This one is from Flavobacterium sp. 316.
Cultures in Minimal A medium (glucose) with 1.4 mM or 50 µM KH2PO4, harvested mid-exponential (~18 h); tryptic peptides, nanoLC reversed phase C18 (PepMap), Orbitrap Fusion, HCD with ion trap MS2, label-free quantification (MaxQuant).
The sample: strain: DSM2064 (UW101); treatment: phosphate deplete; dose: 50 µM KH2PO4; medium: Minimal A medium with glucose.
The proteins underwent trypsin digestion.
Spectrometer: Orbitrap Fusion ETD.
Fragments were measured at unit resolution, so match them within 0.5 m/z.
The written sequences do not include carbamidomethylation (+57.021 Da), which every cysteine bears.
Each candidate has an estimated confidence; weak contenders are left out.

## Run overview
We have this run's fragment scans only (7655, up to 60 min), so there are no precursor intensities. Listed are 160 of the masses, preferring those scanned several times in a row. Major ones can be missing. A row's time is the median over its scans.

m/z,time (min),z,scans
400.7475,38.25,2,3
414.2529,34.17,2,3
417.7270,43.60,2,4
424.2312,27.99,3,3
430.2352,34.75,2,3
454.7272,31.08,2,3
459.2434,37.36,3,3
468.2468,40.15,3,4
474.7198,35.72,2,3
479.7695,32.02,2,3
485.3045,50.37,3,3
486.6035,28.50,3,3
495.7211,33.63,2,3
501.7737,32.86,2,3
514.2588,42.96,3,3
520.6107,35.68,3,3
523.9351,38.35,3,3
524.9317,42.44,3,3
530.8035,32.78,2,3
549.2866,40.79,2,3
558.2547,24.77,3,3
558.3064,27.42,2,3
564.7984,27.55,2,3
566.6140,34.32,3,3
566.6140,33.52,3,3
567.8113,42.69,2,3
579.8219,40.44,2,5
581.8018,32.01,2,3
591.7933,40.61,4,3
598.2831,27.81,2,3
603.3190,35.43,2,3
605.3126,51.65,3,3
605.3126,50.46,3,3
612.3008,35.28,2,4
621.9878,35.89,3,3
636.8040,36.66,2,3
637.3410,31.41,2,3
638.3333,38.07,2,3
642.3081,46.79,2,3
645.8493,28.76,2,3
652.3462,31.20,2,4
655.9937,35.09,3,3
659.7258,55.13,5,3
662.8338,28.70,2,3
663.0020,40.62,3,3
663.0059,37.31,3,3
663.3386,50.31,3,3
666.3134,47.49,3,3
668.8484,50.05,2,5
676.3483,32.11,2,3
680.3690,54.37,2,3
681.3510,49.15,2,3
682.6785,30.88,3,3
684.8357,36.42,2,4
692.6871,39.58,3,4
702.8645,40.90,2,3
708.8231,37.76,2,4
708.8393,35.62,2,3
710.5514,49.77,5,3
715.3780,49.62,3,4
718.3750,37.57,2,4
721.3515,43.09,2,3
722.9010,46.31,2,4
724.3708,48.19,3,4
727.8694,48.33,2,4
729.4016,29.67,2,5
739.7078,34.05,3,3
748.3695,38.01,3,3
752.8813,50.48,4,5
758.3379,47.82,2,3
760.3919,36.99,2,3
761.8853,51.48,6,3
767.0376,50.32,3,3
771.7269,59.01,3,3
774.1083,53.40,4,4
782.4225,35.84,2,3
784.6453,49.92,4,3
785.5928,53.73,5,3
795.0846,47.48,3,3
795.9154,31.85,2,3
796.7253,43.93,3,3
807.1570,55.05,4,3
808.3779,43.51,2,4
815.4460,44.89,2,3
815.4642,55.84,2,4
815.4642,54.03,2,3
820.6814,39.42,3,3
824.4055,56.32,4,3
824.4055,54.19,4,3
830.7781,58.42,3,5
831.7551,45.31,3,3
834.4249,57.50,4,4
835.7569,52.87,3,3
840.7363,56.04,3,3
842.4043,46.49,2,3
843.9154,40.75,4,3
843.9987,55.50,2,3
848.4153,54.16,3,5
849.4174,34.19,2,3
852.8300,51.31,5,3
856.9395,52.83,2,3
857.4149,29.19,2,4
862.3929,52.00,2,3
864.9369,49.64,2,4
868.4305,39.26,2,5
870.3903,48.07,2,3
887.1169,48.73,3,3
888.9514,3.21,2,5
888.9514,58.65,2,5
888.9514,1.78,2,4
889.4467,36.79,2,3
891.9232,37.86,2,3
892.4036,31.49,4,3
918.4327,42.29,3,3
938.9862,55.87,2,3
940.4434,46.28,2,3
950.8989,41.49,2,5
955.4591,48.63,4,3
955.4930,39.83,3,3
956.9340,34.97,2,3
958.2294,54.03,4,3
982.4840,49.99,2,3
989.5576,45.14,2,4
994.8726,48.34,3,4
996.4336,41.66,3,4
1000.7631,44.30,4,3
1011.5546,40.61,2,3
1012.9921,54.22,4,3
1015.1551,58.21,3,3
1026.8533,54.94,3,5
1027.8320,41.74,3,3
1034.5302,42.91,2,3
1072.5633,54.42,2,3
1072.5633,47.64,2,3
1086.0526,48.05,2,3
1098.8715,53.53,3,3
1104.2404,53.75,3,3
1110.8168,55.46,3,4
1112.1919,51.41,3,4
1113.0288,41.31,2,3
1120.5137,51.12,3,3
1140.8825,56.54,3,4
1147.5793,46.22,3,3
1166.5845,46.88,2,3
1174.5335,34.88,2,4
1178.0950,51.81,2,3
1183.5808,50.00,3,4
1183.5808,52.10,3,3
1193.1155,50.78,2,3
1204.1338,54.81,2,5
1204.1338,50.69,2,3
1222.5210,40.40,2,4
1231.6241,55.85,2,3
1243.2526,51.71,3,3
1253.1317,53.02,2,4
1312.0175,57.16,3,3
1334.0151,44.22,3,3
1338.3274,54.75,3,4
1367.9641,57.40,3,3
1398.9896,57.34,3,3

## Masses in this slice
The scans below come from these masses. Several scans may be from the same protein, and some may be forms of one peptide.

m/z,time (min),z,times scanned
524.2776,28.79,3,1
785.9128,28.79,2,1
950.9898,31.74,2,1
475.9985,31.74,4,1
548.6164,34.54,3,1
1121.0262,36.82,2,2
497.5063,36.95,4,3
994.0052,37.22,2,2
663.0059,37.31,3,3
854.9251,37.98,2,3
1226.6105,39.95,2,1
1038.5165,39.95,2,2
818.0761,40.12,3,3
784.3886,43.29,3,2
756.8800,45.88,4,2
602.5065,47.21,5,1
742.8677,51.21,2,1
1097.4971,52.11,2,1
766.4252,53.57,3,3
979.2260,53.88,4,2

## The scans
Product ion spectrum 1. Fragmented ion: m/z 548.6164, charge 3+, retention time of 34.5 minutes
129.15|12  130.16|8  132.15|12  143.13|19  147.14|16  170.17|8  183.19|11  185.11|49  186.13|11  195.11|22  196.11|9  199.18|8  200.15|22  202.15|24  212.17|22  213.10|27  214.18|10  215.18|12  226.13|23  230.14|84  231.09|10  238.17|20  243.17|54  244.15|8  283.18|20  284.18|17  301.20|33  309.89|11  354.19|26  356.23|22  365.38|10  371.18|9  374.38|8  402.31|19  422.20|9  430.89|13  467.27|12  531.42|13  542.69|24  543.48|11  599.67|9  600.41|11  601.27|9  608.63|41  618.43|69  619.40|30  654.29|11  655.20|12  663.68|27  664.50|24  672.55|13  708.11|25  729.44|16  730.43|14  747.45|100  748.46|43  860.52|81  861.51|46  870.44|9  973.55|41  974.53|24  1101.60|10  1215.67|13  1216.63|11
Ions assigned: 129.15 is y1-H2O, 147.14 is y1, 202.15 is a2, 212.17 is b2-H2O, 213.10 is b2-NH3, 230.14 is b2, 283.18 is b3-H2O, 301.20 is b3, 309.89 is y5(2+), 374.38 is y6(2+), 402.31 is y3, 430.89 is y7(2+), 531.42 is y4, 600.41 is y5-H2O, 608.63 is y10(2+), 618.43 is y5, 619.40 is y5+i, 654.29 is b6-NH3, 672.55 is y11(2+), 708.11 is y12(2+), 729.44 is y6-H2O, 747.45 is y6, 748.46 is y6+i, 860.52 is y7, 861.51 is y7+i, 973.55 is y8, 974.53 is y8+i, 1101.60 is y9, 1215.67 is y10, 1216.63 is y10+i
Proposed peptide: DNAQNQLLESERVK
Reliability: 99%
From: Gliding motility protein GldO (BB050_00766, A0A1G5KDD9, Flavobacterium anhuiense)

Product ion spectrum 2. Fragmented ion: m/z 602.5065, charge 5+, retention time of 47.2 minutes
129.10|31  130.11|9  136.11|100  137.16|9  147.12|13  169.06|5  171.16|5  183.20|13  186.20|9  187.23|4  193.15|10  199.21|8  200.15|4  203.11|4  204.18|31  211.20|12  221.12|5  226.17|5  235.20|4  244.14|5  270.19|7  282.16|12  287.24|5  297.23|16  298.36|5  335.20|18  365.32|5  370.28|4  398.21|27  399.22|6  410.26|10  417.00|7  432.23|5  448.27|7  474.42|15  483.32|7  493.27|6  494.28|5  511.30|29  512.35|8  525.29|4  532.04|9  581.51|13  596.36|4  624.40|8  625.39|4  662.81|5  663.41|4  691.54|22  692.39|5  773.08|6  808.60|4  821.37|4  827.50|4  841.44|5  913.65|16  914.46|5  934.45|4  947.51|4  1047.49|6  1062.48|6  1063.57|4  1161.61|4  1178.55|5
Ions assigned: 129.10 is y1-H2O, 136.11 is Y immonium, 147.12 is y1, 171.16 is a2, 186.20 is y2-H2O, 199.21 is b2, 204.18 is y2, 270.19 is b3, 335.20 is y3, 370.28 is a4, 398.21 is b4, 399.22 is b4+i, 448.27 is y4, 474.42 is y8(2+), 483.32 is a5, 493.27 is b5-H2O, 511.30 is b5, 512.35 is b5+i, 532.04 is y9(2+), 581.51 is y10(2+), 596.36 is a6, 624.40 is b6, 625.39 is b6+i, 662.81 is y11(2+), 691.54 is y12(2+), 773.08 is y13(2+), 913.65 is y16(2+), 947.51 is y8, 1062.48 is y9, 1063.57 is y9+i, 1161.61 is y10
Proposed peptide: TPAQLISDNDKPLAYGYVDDRDILMGK
Reliability: 99%
From: Gliding motility protein GldO (BB050_00766, A0A1G5KDD9, Flavobacterium anhuiense)

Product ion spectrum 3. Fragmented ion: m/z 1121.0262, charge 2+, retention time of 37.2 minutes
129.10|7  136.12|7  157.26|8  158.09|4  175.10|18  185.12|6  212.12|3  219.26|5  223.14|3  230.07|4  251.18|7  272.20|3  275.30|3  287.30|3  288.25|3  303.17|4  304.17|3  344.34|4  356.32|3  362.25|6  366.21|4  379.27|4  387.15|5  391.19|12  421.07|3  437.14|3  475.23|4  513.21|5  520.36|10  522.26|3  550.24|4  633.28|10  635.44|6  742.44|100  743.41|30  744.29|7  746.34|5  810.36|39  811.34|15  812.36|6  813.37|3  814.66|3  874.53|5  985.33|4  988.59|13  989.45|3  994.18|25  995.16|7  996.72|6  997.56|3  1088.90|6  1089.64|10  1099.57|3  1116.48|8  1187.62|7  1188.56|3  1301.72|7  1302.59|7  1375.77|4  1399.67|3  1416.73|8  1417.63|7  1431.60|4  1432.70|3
Ions assigned: 136.12 is Y immonium, 157.26 is a2 or y1-H2O, 175.10 is y1, 185.12 is b2, 272.20 is b3, 287.30 is y2-NH3, 387.15 is b4, 391.19 is y3, 520.36 is y4, 522.26 is a5, 550.24 is b5, 633.28 is y5, 746.34 is y6, 874.53 is y7, 988.59 is y8, 989.45 is y8+i, 1099.57 is y9-NH3, 1116.48 is y9, 1187.62 is y10, 1188.56 is y10+i, 1301.72 is y11, 1399.67 is y12-NH3, 1416.73 is y12, 1417.63 is y12+i
Proposed peptide: AISDYM(ox)KDNAQNQLLESER
Reliability: 99%
From: Gliding motility protein GldO (BB050_00766, A0A1G5KDD9, Flavobacterium anhuiense)

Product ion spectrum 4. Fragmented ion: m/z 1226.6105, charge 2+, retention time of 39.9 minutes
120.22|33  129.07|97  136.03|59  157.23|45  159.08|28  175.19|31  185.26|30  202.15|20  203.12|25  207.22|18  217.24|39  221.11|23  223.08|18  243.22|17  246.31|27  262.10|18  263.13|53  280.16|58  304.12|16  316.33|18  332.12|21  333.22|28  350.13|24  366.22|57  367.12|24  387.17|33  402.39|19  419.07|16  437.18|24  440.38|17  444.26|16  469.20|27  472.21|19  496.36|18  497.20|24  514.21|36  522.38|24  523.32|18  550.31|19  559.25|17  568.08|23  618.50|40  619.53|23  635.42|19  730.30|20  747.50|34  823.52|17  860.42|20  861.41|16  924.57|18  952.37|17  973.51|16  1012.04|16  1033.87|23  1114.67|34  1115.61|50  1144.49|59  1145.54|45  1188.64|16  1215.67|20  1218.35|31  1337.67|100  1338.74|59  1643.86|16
Against scan 1, this peptide measures about 808.38 Da heavier. Shared peaks include that scan's y3, y5, y6 and y10.
Ions assigned: 136.03 is Y immonium, 157.23 is a2, 185.26 is b2, 246.31 is y2, 387.17 is b4, 402.39 is y3, 522.38 is a5, 550.31 is b5, 618.50 is y5, 747.50 is y6, 924.57 is b8, 952.37 is y16(2+), 1033.87 is y17(2+), 1215.67 is y10, 1643.86 is y14
Proposed peptide: AISDYMKDNAQNQLLESERVK
Reliability: 99%
From: Gliding motility protein GldO (BB050_00766, A0A1G5KDD9, Flavobacterium anhuiense)

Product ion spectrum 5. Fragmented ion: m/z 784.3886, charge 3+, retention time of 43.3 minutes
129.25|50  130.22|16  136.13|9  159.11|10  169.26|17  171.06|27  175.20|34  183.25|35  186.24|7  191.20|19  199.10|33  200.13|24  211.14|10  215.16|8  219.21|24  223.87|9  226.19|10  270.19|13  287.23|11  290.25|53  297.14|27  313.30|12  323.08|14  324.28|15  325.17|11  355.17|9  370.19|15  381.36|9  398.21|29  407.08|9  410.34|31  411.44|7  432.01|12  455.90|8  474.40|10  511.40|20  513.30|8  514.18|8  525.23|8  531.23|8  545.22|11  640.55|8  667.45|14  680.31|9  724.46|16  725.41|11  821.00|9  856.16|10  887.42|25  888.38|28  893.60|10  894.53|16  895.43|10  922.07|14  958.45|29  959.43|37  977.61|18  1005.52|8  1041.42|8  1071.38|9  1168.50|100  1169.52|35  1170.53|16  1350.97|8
Against scan 2, this peptide measures about 657.35 Da lighter. Shared peaks include that scan's b2, b3, b4 and b5. Moved by the same mass: that scan's y8 to 290.25 (y2 here).
Ions assigned: 136.13 is Y immonium, 171.06 is a2, 175.20 is y1, 199.10 is b2, 270.19 is b3, 290.25 is y2, 370.19 is a4, 398.21 is b4, 511.40 is b5, 667.45 is y5, 724.46 is y6, 821.00 is y14(2+), 887.42 is y7, 958.45 is y8, 977.61 is y17(2+), 1041.42 is y18(2+), 1071.38 is y9, 1168.50 is y10, 1169.52 is y10+i
Proposed peptide: TPAQLISDNDKPLAYGYVDDR
Reliability: 99%
From: Gliding motility protein GldO (BB050_00766, A0A1G5KDD9, Flavobacterium anhuiense)

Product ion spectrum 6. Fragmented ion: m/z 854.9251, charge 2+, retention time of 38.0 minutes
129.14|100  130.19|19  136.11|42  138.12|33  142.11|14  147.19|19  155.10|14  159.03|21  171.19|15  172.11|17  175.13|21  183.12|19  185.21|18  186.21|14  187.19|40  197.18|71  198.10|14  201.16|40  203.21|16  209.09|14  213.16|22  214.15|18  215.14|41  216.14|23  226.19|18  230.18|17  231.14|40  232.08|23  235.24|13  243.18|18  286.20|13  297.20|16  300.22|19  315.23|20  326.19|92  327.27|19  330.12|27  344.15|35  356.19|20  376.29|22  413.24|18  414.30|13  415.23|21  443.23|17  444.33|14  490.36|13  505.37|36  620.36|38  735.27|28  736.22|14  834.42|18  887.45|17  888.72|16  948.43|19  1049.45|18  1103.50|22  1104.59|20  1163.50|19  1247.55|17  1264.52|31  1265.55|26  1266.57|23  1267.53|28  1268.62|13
Ions assigned: 129.14 is y1-H2O, 136.11 is Y immonium, 147.19 is y1, 187.19 is a2, 197.18 is b2-H2O, 215.14 is b2, 326.19 is b3-H2O, 344.15 is b3, 376.29 is y3, 415.23 is a4, 443.23 is b4, 490.36 is y4, 620.36 is y5-NH3, 887.45 is y7, 1103.50 is y9, 1266.57 is y10
Proposed peptide: ITEVYTDSYFNTKK
Reliability: 99%
From: Gliding motility protein GldO (BB050_00766, A0A1G5KDD9, Flavobacterium anhuiense)

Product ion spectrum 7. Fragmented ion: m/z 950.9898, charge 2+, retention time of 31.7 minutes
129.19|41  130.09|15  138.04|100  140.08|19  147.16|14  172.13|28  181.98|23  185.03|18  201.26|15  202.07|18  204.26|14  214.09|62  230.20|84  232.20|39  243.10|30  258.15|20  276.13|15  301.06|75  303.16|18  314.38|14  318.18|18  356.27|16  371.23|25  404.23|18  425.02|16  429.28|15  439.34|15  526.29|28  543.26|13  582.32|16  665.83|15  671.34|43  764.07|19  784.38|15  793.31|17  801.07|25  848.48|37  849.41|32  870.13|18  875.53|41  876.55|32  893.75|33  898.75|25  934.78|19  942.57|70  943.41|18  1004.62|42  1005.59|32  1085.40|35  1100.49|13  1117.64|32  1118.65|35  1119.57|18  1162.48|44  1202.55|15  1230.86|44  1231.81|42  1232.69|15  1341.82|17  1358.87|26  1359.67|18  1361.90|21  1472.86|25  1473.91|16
Relative to scan 1, the neutral mass is about 257.14 Da heavier. Recurring here: scan 1's b2, b3 and y1. Moved by the same mass: scan 1's y5 to 875.53 (y7 here), y6 to 1004.62 (y8 here), y7 to 1117.64 (y9 here), y8 to 1230.86 (y10 here), y9 to 1358.87 (y11 here).
Ions assigned: 129.19 is y1-H2O, 147.16 is y1, 202.07 is a2, 230.20 is b2, 258.15 is y2-H2O, 276.13 is y2, 301.06 is b3, 404.23 is y3, 429.28 is b4, 526.29 is b5-NH3, 543.26 is b5, 671.34 is b6, 784.38 is b7, 801.07 is y13(2+), 875.53 is y7, 893.75 is y15(2+), 1004.62 is y8, 1005.59 is y8+i, 1117.64 is y9, 1230.86 is y10, 1231.81 is y10+i, 1341.82 is y11-NH3, 1358.87 is y11, 1359.67 is y11+i, 1472.86 is y12, 1473.91 is y12+i
Proposed peptide: DNAQNQLLESERVKEK
Reliability: 99%
From: Gliding motility protein GldO (BB050_00766, A0A1G5KDD9, Flavobacterium anhuiense)

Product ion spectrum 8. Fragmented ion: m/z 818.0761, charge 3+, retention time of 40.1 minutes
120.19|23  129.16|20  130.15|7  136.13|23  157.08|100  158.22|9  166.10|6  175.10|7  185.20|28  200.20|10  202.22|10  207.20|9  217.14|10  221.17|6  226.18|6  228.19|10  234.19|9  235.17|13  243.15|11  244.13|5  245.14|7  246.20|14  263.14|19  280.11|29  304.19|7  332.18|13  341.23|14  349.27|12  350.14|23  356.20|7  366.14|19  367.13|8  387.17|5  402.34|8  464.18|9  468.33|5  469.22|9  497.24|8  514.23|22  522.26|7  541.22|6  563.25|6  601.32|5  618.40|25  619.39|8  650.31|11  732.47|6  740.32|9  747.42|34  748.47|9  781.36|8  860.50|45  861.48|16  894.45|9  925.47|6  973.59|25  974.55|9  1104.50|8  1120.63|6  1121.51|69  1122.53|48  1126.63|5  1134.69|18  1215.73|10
The same neutral mass as scan 4, at another charge and at about the same time. Shared peaks include scan 4's b2, b4, y2, y3, y5, y6 and y10.
Ions assigned: 129.16 is y1-H2O, 136.13 is Y immonium, 157.08 is a2, 185.20 is b2, 228.19 is y2-H2O, 246.20 is y2, 387.17 is b4, 402.34 is y3, 514.23 is y4-NH3, 522.26 is a5, 601.32 is y5-NH3, 618.40 is y5, 740.32 is b13(2+), 747.42 is y6, 748.47 is y6+i, 781.36 is a7, 860.50 is y7, 861.48 is y7+i, 973.59 is y8, 974.55 is y8+i, 1104.50 is b19(2+), 1134.69 is y19(2+), 1215.73 is y10
Proposed peptide: AISDYMKDNAQNQLLESERVK
Reliability: 90%
From: Gliding motility protein GldO (BB050_00766, A0A1G5KDD9, Flavobacterium anhuiense)

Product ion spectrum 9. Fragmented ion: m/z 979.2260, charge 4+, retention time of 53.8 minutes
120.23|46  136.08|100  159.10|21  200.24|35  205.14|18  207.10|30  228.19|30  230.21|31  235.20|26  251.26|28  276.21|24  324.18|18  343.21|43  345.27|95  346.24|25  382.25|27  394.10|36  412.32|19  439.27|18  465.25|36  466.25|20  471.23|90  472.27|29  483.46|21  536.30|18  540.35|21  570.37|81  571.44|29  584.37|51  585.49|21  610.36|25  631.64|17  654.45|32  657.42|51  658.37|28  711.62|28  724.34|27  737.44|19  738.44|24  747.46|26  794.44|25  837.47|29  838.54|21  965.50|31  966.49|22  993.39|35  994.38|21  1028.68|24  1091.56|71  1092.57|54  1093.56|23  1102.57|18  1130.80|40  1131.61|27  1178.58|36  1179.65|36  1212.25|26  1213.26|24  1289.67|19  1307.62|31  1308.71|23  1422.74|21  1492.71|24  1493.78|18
Ions assigned: 120.23 is F immonium, 136.08 is Y immonium, 159.10 is W immonium, 230.21 is y2-H2O, 345.27 is y3, 471.23 is b3, 472.27 is b3+i, 483.46 is b8(2+), 570.37 is y5, 571.44 is y5+i, 584.37 is b4, 585.49 is b4+i, 654.45 is b11(2+), 657.42 is y6, 658.37 is y6+i, 738.44 is b6, 794.44 is y7, 965.50 is b8 or b17(2+), 993.39 is y18(2+), 1028.68 is y19(2+), 1091.56 is y10, 1092.57 is y10+i, 1130.80 is y21(2+), 1178.58 is y11, 1212.25 is y22(2+), 1289.67 is b11-H2O or y12-NH3, 1307.62 is b11, 1308.71 is b11+i, 1492.71 is y14, 1493.78 is y14+i
Proposed peptide: FWHLPGINIDNLAYGFAYDDVADQSPSLHSPQPTK
Reliability: 99%
From: Por secretion system C-terminal sorting domain-containing protein (SAMN02927916_4105, A0ABY0M1U6, Flavobacterium anhuiense)

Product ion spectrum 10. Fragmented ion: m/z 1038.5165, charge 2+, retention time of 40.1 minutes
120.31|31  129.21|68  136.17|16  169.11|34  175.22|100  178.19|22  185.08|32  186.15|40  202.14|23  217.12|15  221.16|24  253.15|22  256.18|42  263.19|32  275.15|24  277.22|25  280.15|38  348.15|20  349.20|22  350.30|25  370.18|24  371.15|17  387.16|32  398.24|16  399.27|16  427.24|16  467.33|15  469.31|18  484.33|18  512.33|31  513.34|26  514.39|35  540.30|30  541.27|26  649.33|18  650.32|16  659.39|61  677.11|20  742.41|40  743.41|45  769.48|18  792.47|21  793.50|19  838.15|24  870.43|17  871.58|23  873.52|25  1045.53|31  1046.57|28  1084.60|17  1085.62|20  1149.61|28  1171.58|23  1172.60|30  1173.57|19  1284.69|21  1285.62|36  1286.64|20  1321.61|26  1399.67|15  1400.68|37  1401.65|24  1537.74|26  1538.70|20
Ions assigned: no assignments
Proposed peptide: unidentified

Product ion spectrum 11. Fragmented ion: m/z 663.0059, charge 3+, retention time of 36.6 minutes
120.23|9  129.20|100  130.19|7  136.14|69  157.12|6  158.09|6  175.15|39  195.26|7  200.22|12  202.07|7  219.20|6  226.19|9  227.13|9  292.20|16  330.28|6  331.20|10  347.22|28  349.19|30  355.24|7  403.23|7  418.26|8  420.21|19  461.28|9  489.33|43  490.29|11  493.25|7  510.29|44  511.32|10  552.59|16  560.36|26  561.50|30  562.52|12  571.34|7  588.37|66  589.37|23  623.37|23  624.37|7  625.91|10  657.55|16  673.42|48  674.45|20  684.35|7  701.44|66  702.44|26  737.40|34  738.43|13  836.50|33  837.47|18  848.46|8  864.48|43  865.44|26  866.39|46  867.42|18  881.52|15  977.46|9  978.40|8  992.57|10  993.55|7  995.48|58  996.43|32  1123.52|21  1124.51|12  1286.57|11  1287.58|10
Ions assigned: no assignments
Proposed peptide: no reliable match

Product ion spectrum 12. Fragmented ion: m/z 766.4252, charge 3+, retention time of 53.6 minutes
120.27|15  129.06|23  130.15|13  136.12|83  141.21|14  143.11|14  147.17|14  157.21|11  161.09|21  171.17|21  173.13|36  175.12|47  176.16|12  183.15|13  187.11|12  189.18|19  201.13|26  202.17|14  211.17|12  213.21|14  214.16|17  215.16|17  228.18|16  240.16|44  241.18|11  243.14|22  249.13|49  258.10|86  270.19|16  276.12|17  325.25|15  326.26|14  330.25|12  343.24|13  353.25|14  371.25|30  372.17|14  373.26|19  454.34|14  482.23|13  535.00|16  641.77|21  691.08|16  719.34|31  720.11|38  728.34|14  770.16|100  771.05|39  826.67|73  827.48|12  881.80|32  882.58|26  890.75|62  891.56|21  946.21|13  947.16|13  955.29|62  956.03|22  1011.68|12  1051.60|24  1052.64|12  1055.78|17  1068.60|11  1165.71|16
Ions assigned: no assignments
Proposed peptide: no confident match

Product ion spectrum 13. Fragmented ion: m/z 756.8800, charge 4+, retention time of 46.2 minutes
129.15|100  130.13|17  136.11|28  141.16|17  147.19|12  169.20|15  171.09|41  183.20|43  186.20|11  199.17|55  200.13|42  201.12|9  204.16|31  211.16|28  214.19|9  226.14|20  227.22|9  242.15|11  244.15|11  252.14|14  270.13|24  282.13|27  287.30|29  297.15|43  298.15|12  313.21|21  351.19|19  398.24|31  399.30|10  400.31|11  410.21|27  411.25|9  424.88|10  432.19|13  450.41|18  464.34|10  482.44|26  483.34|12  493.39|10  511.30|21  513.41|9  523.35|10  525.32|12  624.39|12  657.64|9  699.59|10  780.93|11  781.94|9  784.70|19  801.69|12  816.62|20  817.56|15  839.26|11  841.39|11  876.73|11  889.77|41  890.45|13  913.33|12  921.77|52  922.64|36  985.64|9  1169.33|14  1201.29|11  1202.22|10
Compared with scan 2, this peptide measures about 15.99 Da heavier. Shared peaks include scan 2's b2, b3, b4, b5, b6, y1 and y2. Shifted by that mass, divided by the ion's charge: scan 2's y3 to 351.19, y4 to 464.34, y8(2+) to 482.44, y12(2+) to 699.59, y13(2+) to 780.93.
Ions assigned: 129.15 is y1-H2O, 136.11 is Y immonium, 147.19 is y1, 171.09 is a2, 199.17 is b2, 204.16 is y2, 242.15 is a3, 252.14 is b3-H2O, 270.13 is b3, 351.19 is y3, 398.24 is b4, 399.30 is b4+i, 424.88 is y7(2+), 464.34 is y4, 482.44 is y8(2+), 493.39 is b5-H2O, 511.30 is b5, 624.39 is b6, 657.64 is y17(3+), 699.59 is y12(2+), 780.93 is y13(2+), 816.62 is y14(2+), 876.73 is y23(3+), 921.77 is y16(2+), 985.64 is y17(2+), 1201.29 is y21(2+)
Proposed peptide: TPAQLISDNDKPLAYGYVDDRDILM(ox)GK
Reliability: 99%
From: Gliding motility protein GldO (BB050_00766, A0A1G5KDD9, Flavobacterium anhuiense)

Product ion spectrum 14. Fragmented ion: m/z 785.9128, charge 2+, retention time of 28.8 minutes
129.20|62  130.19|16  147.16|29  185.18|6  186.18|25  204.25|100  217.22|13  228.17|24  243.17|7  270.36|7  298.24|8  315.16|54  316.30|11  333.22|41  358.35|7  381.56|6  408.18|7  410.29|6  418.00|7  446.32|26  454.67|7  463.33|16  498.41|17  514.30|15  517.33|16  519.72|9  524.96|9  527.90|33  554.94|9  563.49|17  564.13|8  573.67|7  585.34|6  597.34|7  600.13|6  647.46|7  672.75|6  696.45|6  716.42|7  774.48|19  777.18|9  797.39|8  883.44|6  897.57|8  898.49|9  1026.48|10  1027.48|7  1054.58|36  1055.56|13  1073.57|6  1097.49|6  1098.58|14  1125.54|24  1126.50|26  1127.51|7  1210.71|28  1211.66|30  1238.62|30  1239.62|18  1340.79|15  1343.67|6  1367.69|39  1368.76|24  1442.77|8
Ions assigned: 129.20 is y1-H2O, 147.16 is y1, 186.18 is y2-H2O, 204.25 is y2, 228.17 is b2, 315.16 is y3-H2O, 333.22 is y3, 446.32 is y4, 463.33 is b8(2+), 498.41 is b4, 517.33 is y5, 527.90 is b9(2+), 563.49 is b10(2+), 696.45 is b6, 774.48 is y7, 777.18 is prec-H2O(2+), 797.39 is b7, 897.57 is a8, 1054.58 is b9, 1073.57 is y10, 1125.54 is b10, 1210.71 is a11, 1211.66 is y11-H2O, 1238.62 is b11, 1239.62 is b11+i, 1343.67 is y12, 1367.69 is b12, 1368.76 is b12+i
Proposed peptide: VQNRPTTQEALEGK
Reliability: 99%
From: Por secretion system C-terminal sorting domain-containing protein (SAMN02927916_4105, A0ABY0M1U6, Flavobacterium anhuiense)

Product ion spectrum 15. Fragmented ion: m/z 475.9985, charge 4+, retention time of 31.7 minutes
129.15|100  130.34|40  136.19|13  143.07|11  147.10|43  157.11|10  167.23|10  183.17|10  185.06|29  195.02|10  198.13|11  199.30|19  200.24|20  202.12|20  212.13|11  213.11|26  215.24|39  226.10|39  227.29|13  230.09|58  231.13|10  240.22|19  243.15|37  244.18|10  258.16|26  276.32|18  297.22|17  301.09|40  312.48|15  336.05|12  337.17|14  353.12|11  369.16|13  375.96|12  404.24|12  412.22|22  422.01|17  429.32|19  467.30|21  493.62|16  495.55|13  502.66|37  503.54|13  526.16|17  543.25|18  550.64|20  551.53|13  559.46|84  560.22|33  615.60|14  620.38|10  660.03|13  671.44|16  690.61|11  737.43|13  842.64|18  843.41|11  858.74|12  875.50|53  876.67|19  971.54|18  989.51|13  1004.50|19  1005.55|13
The same neutral mass as scan 7, at another charge and at about the same time. Shared peaks include scan 7's b2, b3, b5, y1, y3, y7 and y8.
Ions assigned: 129.15 is y1-H2O, 147.10 is y1, 202.12 is a2, 215.24 is b4(2+), 230.09 is b2, 258.16 is y2-H2O, 301.09 is b3, 404.24 is y3, 502.66 is y8(2+), 526.16 is b5-NH3, 543.25 is b5, 559.46 is y9(2+), 875.50 is y7, 876.67 is y7+i, 1004.50 is y8, 1005.55 is y8+i
Proposed peptide: DNAQNQLLESERVKEK
Reliability: 99%
From: Gliding motility protein GldO (BB050_00766, A0A1G5KDD9, Flavobacterium anhuiense)

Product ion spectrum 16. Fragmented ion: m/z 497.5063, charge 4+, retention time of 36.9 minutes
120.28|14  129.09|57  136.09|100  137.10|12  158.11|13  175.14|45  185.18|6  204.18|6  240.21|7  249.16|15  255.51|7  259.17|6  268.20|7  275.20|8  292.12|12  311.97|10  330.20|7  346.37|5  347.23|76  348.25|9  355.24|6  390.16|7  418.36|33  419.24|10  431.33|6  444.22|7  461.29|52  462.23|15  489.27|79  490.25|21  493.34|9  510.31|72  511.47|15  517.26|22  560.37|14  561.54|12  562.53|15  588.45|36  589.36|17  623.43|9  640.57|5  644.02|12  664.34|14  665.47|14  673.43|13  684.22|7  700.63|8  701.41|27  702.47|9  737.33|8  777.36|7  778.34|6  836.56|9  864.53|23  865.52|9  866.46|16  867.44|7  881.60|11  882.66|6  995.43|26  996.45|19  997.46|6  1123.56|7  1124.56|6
Ions assigned: no assignments
Proposed peptide: no reliable match

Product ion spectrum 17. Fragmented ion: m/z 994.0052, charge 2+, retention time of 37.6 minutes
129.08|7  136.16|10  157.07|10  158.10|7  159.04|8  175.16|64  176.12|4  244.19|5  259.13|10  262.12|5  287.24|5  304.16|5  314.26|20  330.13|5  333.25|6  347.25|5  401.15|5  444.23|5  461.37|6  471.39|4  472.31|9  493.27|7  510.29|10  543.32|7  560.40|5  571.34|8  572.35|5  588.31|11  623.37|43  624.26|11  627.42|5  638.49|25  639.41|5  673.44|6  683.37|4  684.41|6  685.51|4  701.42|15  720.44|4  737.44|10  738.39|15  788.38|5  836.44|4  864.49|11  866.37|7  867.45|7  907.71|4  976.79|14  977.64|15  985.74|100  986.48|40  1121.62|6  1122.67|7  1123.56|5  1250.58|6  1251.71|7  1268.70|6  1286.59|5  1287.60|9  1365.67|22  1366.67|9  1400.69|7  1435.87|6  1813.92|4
Ions assigned: no assignments
Proposed peptide: no reliable match

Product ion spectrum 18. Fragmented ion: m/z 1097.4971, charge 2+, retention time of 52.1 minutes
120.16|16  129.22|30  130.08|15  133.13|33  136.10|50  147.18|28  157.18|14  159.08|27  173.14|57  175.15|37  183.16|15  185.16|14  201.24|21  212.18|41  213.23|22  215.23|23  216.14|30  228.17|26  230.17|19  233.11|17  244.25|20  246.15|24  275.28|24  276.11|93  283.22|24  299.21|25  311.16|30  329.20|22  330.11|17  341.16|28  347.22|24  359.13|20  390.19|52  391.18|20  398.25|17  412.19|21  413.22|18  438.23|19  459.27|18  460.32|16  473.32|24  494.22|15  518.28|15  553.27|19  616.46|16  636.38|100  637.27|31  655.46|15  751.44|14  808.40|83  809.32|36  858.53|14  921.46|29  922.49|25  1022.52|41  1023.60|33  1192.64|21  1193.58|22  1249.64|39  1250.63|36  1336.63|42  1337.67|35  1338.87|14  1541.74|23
Ions assigned: 120.16 is F immonium, 136.10 is Y immonium, 157.18 is y1-H2O, 175.15 is y1, 228.17 is y2-H2O, 246.15 is y2, 276.11 is b2, 341.16 is y3-H2O, 359.13 is y3, 390.19 is b3, 391.18 is b3+i, 473.32 is y4, 553.27 is b4, 616.46 is y12-H2O(2+), 636.38 is y5, 637.27 is y5+i, 751.44 is y6, 808.40 is y7, 809.32 is y7+i, 921.46 is y8, 1022.52 is y9, 1023.60 is y9+i, 1192.64 is y11, 1249.64 is y12, 1250.63 is y12+i, 1336.63 is y13, 1337.67 is y13+i
Proposed peptide: DCNYTGFSGGLTIGDYNLAR
Reliability: 99%
From: Por secretion system C-terminal sorting domain-containing protein (SAMN02927916_4105, A0ABY0M1U6, Flavobacterium anhuiense)

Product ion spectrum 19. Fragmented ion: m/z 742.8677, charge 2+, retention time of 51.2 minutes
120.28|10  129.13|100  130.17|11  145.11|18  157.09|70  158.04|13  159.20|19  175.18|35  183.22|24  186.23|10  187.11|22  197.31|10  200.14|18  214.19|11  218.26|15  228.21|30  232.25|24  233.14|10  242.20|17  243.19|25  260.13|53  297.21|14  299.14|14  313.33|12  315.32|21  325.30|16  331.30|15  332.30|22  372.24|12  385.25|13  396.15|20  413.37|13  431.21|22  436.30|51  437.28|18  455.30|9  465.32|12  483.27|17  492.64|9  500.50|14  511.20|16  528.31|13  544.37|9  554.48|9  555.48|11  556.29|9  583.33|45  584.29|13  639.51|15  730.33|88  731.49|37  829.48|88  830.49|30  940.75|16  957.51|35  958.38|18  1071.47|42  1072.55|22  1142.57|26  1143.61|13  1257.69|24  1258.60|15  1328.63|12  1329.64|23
Ions assigned: 157.09 is y1-H2O, 175.18 is y1, 214.19 is a3 or y2-H2O, 232.25 is y2, 242.20 is b3, 396.15 is b5-H2O, 436.30 is y4, 437.28 is y4+i, 511.20 is b6-NH3, 528.31 is b6, 583.33 is y5, 584.29 is y5+i, 730.33 is y6, 731.49 is y6+i, 829.48 is y7, 830.49 is y7+i, 957.51 is y8, 958.38 is y8+i, 1071.47 is y9, 1072.55 is y9+i
Proposed peptide: GLADGNQVFFGFGR
Reliability: 98%
From: a variant or close relative of Ferric enterobactin receptor (pfeA_3, A0AAC9CZC4, Flavobacterium anhuiense)

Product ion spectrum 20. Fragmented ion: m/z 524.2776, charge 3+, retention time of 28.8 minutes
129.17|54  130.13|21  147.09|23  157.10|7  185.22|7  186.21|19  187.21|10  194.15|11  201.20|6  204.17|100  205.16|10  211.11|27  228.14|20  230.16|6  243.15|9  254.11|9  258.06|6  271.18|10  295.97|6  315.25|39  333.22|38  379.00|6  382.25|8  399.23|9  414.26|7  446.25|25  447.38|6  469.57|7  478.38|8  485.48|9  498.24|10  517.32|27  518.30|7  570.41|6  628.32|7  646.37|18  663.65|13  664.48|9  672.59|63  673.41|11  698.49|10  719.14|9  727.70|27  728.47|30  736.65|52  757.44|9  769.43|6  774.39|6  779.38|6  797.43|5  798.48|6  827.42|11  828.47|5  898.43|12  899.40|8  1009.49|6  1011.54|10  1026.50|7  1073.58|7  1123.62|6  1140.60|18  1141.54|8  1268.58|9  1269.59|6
Same neutral mass as scan 14, in a different charge state and at about the same time. Shared peaks include scan 14's b7, y1, y2, y3, y4, y5, y7 and y10.
Ions assigned: 129.17 is y1-H2O, 147.09 is y1, 186.21 is y2-H2O, 204.17 is y2, 211.11 is b2-NH3, 228.14 is b2, 333.22 is y3, 399.23 is b7(2+), 446.25 is y4, 447.38 is y4+i, 498.24 is b4, 517.32 is y5, 518.30 is y5+i, 628.32 is y6-H2O, 646.37 is y6, 672.59 is y12(2+), 736.65 is y13(2+), 774.39 is y7, 779.38 is b7-H2O, 797.43 is b7, 1073.58 is y10
Proposed peptide: VQNRPTTQEALEGK
Reliability: 99%
From: Por secretion system C-terminal sorting domain-containing protein (SAMN02927916_4105, A0ABY0M1U6, Flavobacterium anhuiense)

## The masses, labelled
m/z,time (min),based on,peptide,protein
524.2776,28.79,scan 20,VQNRPTTQEALEGK,Por secretion system C-terminal sorting domain-containing protein (A0ABY0M1U6)
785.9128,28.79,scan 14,VQNRPTTQEALEGK,Por secretion system C-terminal sorting domain-containing protein (A0ABY0M1U6)
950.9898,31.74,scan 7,DNAQNQLLESERVKEK,Gliding motility protein GldO (A0A1G5KDD9)
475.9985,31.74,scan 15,DNAQNQLLESERVKEK,Gliding motility protein GldO (A0A1G5KDD9)
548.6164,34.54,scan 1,DNAQNQLLESERVK,Gliding motility protein GldO (A0A1G5KDD9)
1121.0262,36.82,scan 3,AISDYM(ox)KDNAQNQLLESER,Gliding motility protein GldO (A0A1G5KDD9)
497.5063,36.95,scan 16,unlabelled,-
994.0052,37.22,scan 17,unlabelled,-
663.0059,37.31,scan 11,unlabelled,-
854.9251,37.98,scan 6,ITEVYTDSYFNTKK,Gliding motility protein GldO (A0A1G5KDD9)
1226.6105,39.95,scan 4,AISDYMKDNAQNQLLESERVK,Gliding motility protein GldO (A0A1G5KDD9)
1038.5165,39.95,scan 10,unlabelled,-
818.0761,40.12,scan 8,AISDYMKDNAQNQLLESERVK,Gliding motility protein GldO (A0A1G5KDD9)
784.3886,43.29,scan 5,TPAQLISDNDKPLAYGYVDDR,Gliding motility protein GldO (A0A1G5KDD9)
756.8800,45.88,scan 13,TPAQLISDNDKPLAYGYVDDRDILM(ox)GK,Gliding motility protein GldO (A0A1G5KDD9)
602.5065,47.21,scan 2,TPAQLISDNDKPLAYGYVDDRDILMGK,Gliding motility protein GldO (A0A1G5KDD9)
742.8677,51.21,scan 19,GLADGNQVFFGFGR,a variant or close relative of Ferric enterobactin receptor (A0AAC9CZC4)
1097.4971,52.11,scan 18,DCNYTGFSGGLTIGDYNLAR,Por secretion system C-terminal sorting domain-containing protein (A0ABY0M1U6)
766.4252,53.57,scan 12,unlabelled,-
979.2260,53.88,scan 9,FWHLPGINIDNLAYGFAYDDVADQSPSLHSPQPTK,Por secretion system C-terminal sorting domain-containing protein (A0ABY0M1U6)

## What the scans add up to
- Scans 1, 2, 3, 4, 5, 6, 7, 8, 13 and 15: 7 peptides of Gliding motility protein GldO (BB050_00766, A0A1G5KDD9, Flavobacterium anhuiense). These scans cover residues 38-64, 109-122 and 296-318 of its 329 residues.
- Scans 9, 14, 18 and 20: 3 peptides of Por secretion system C-terminal sorting domain-containing protein (SAMN02927916_4105, A0ABY0M1U6, Flavobacterium anhuiense). These scans cover residues 301-314, 373-407 and 435-454 of its 882 residues.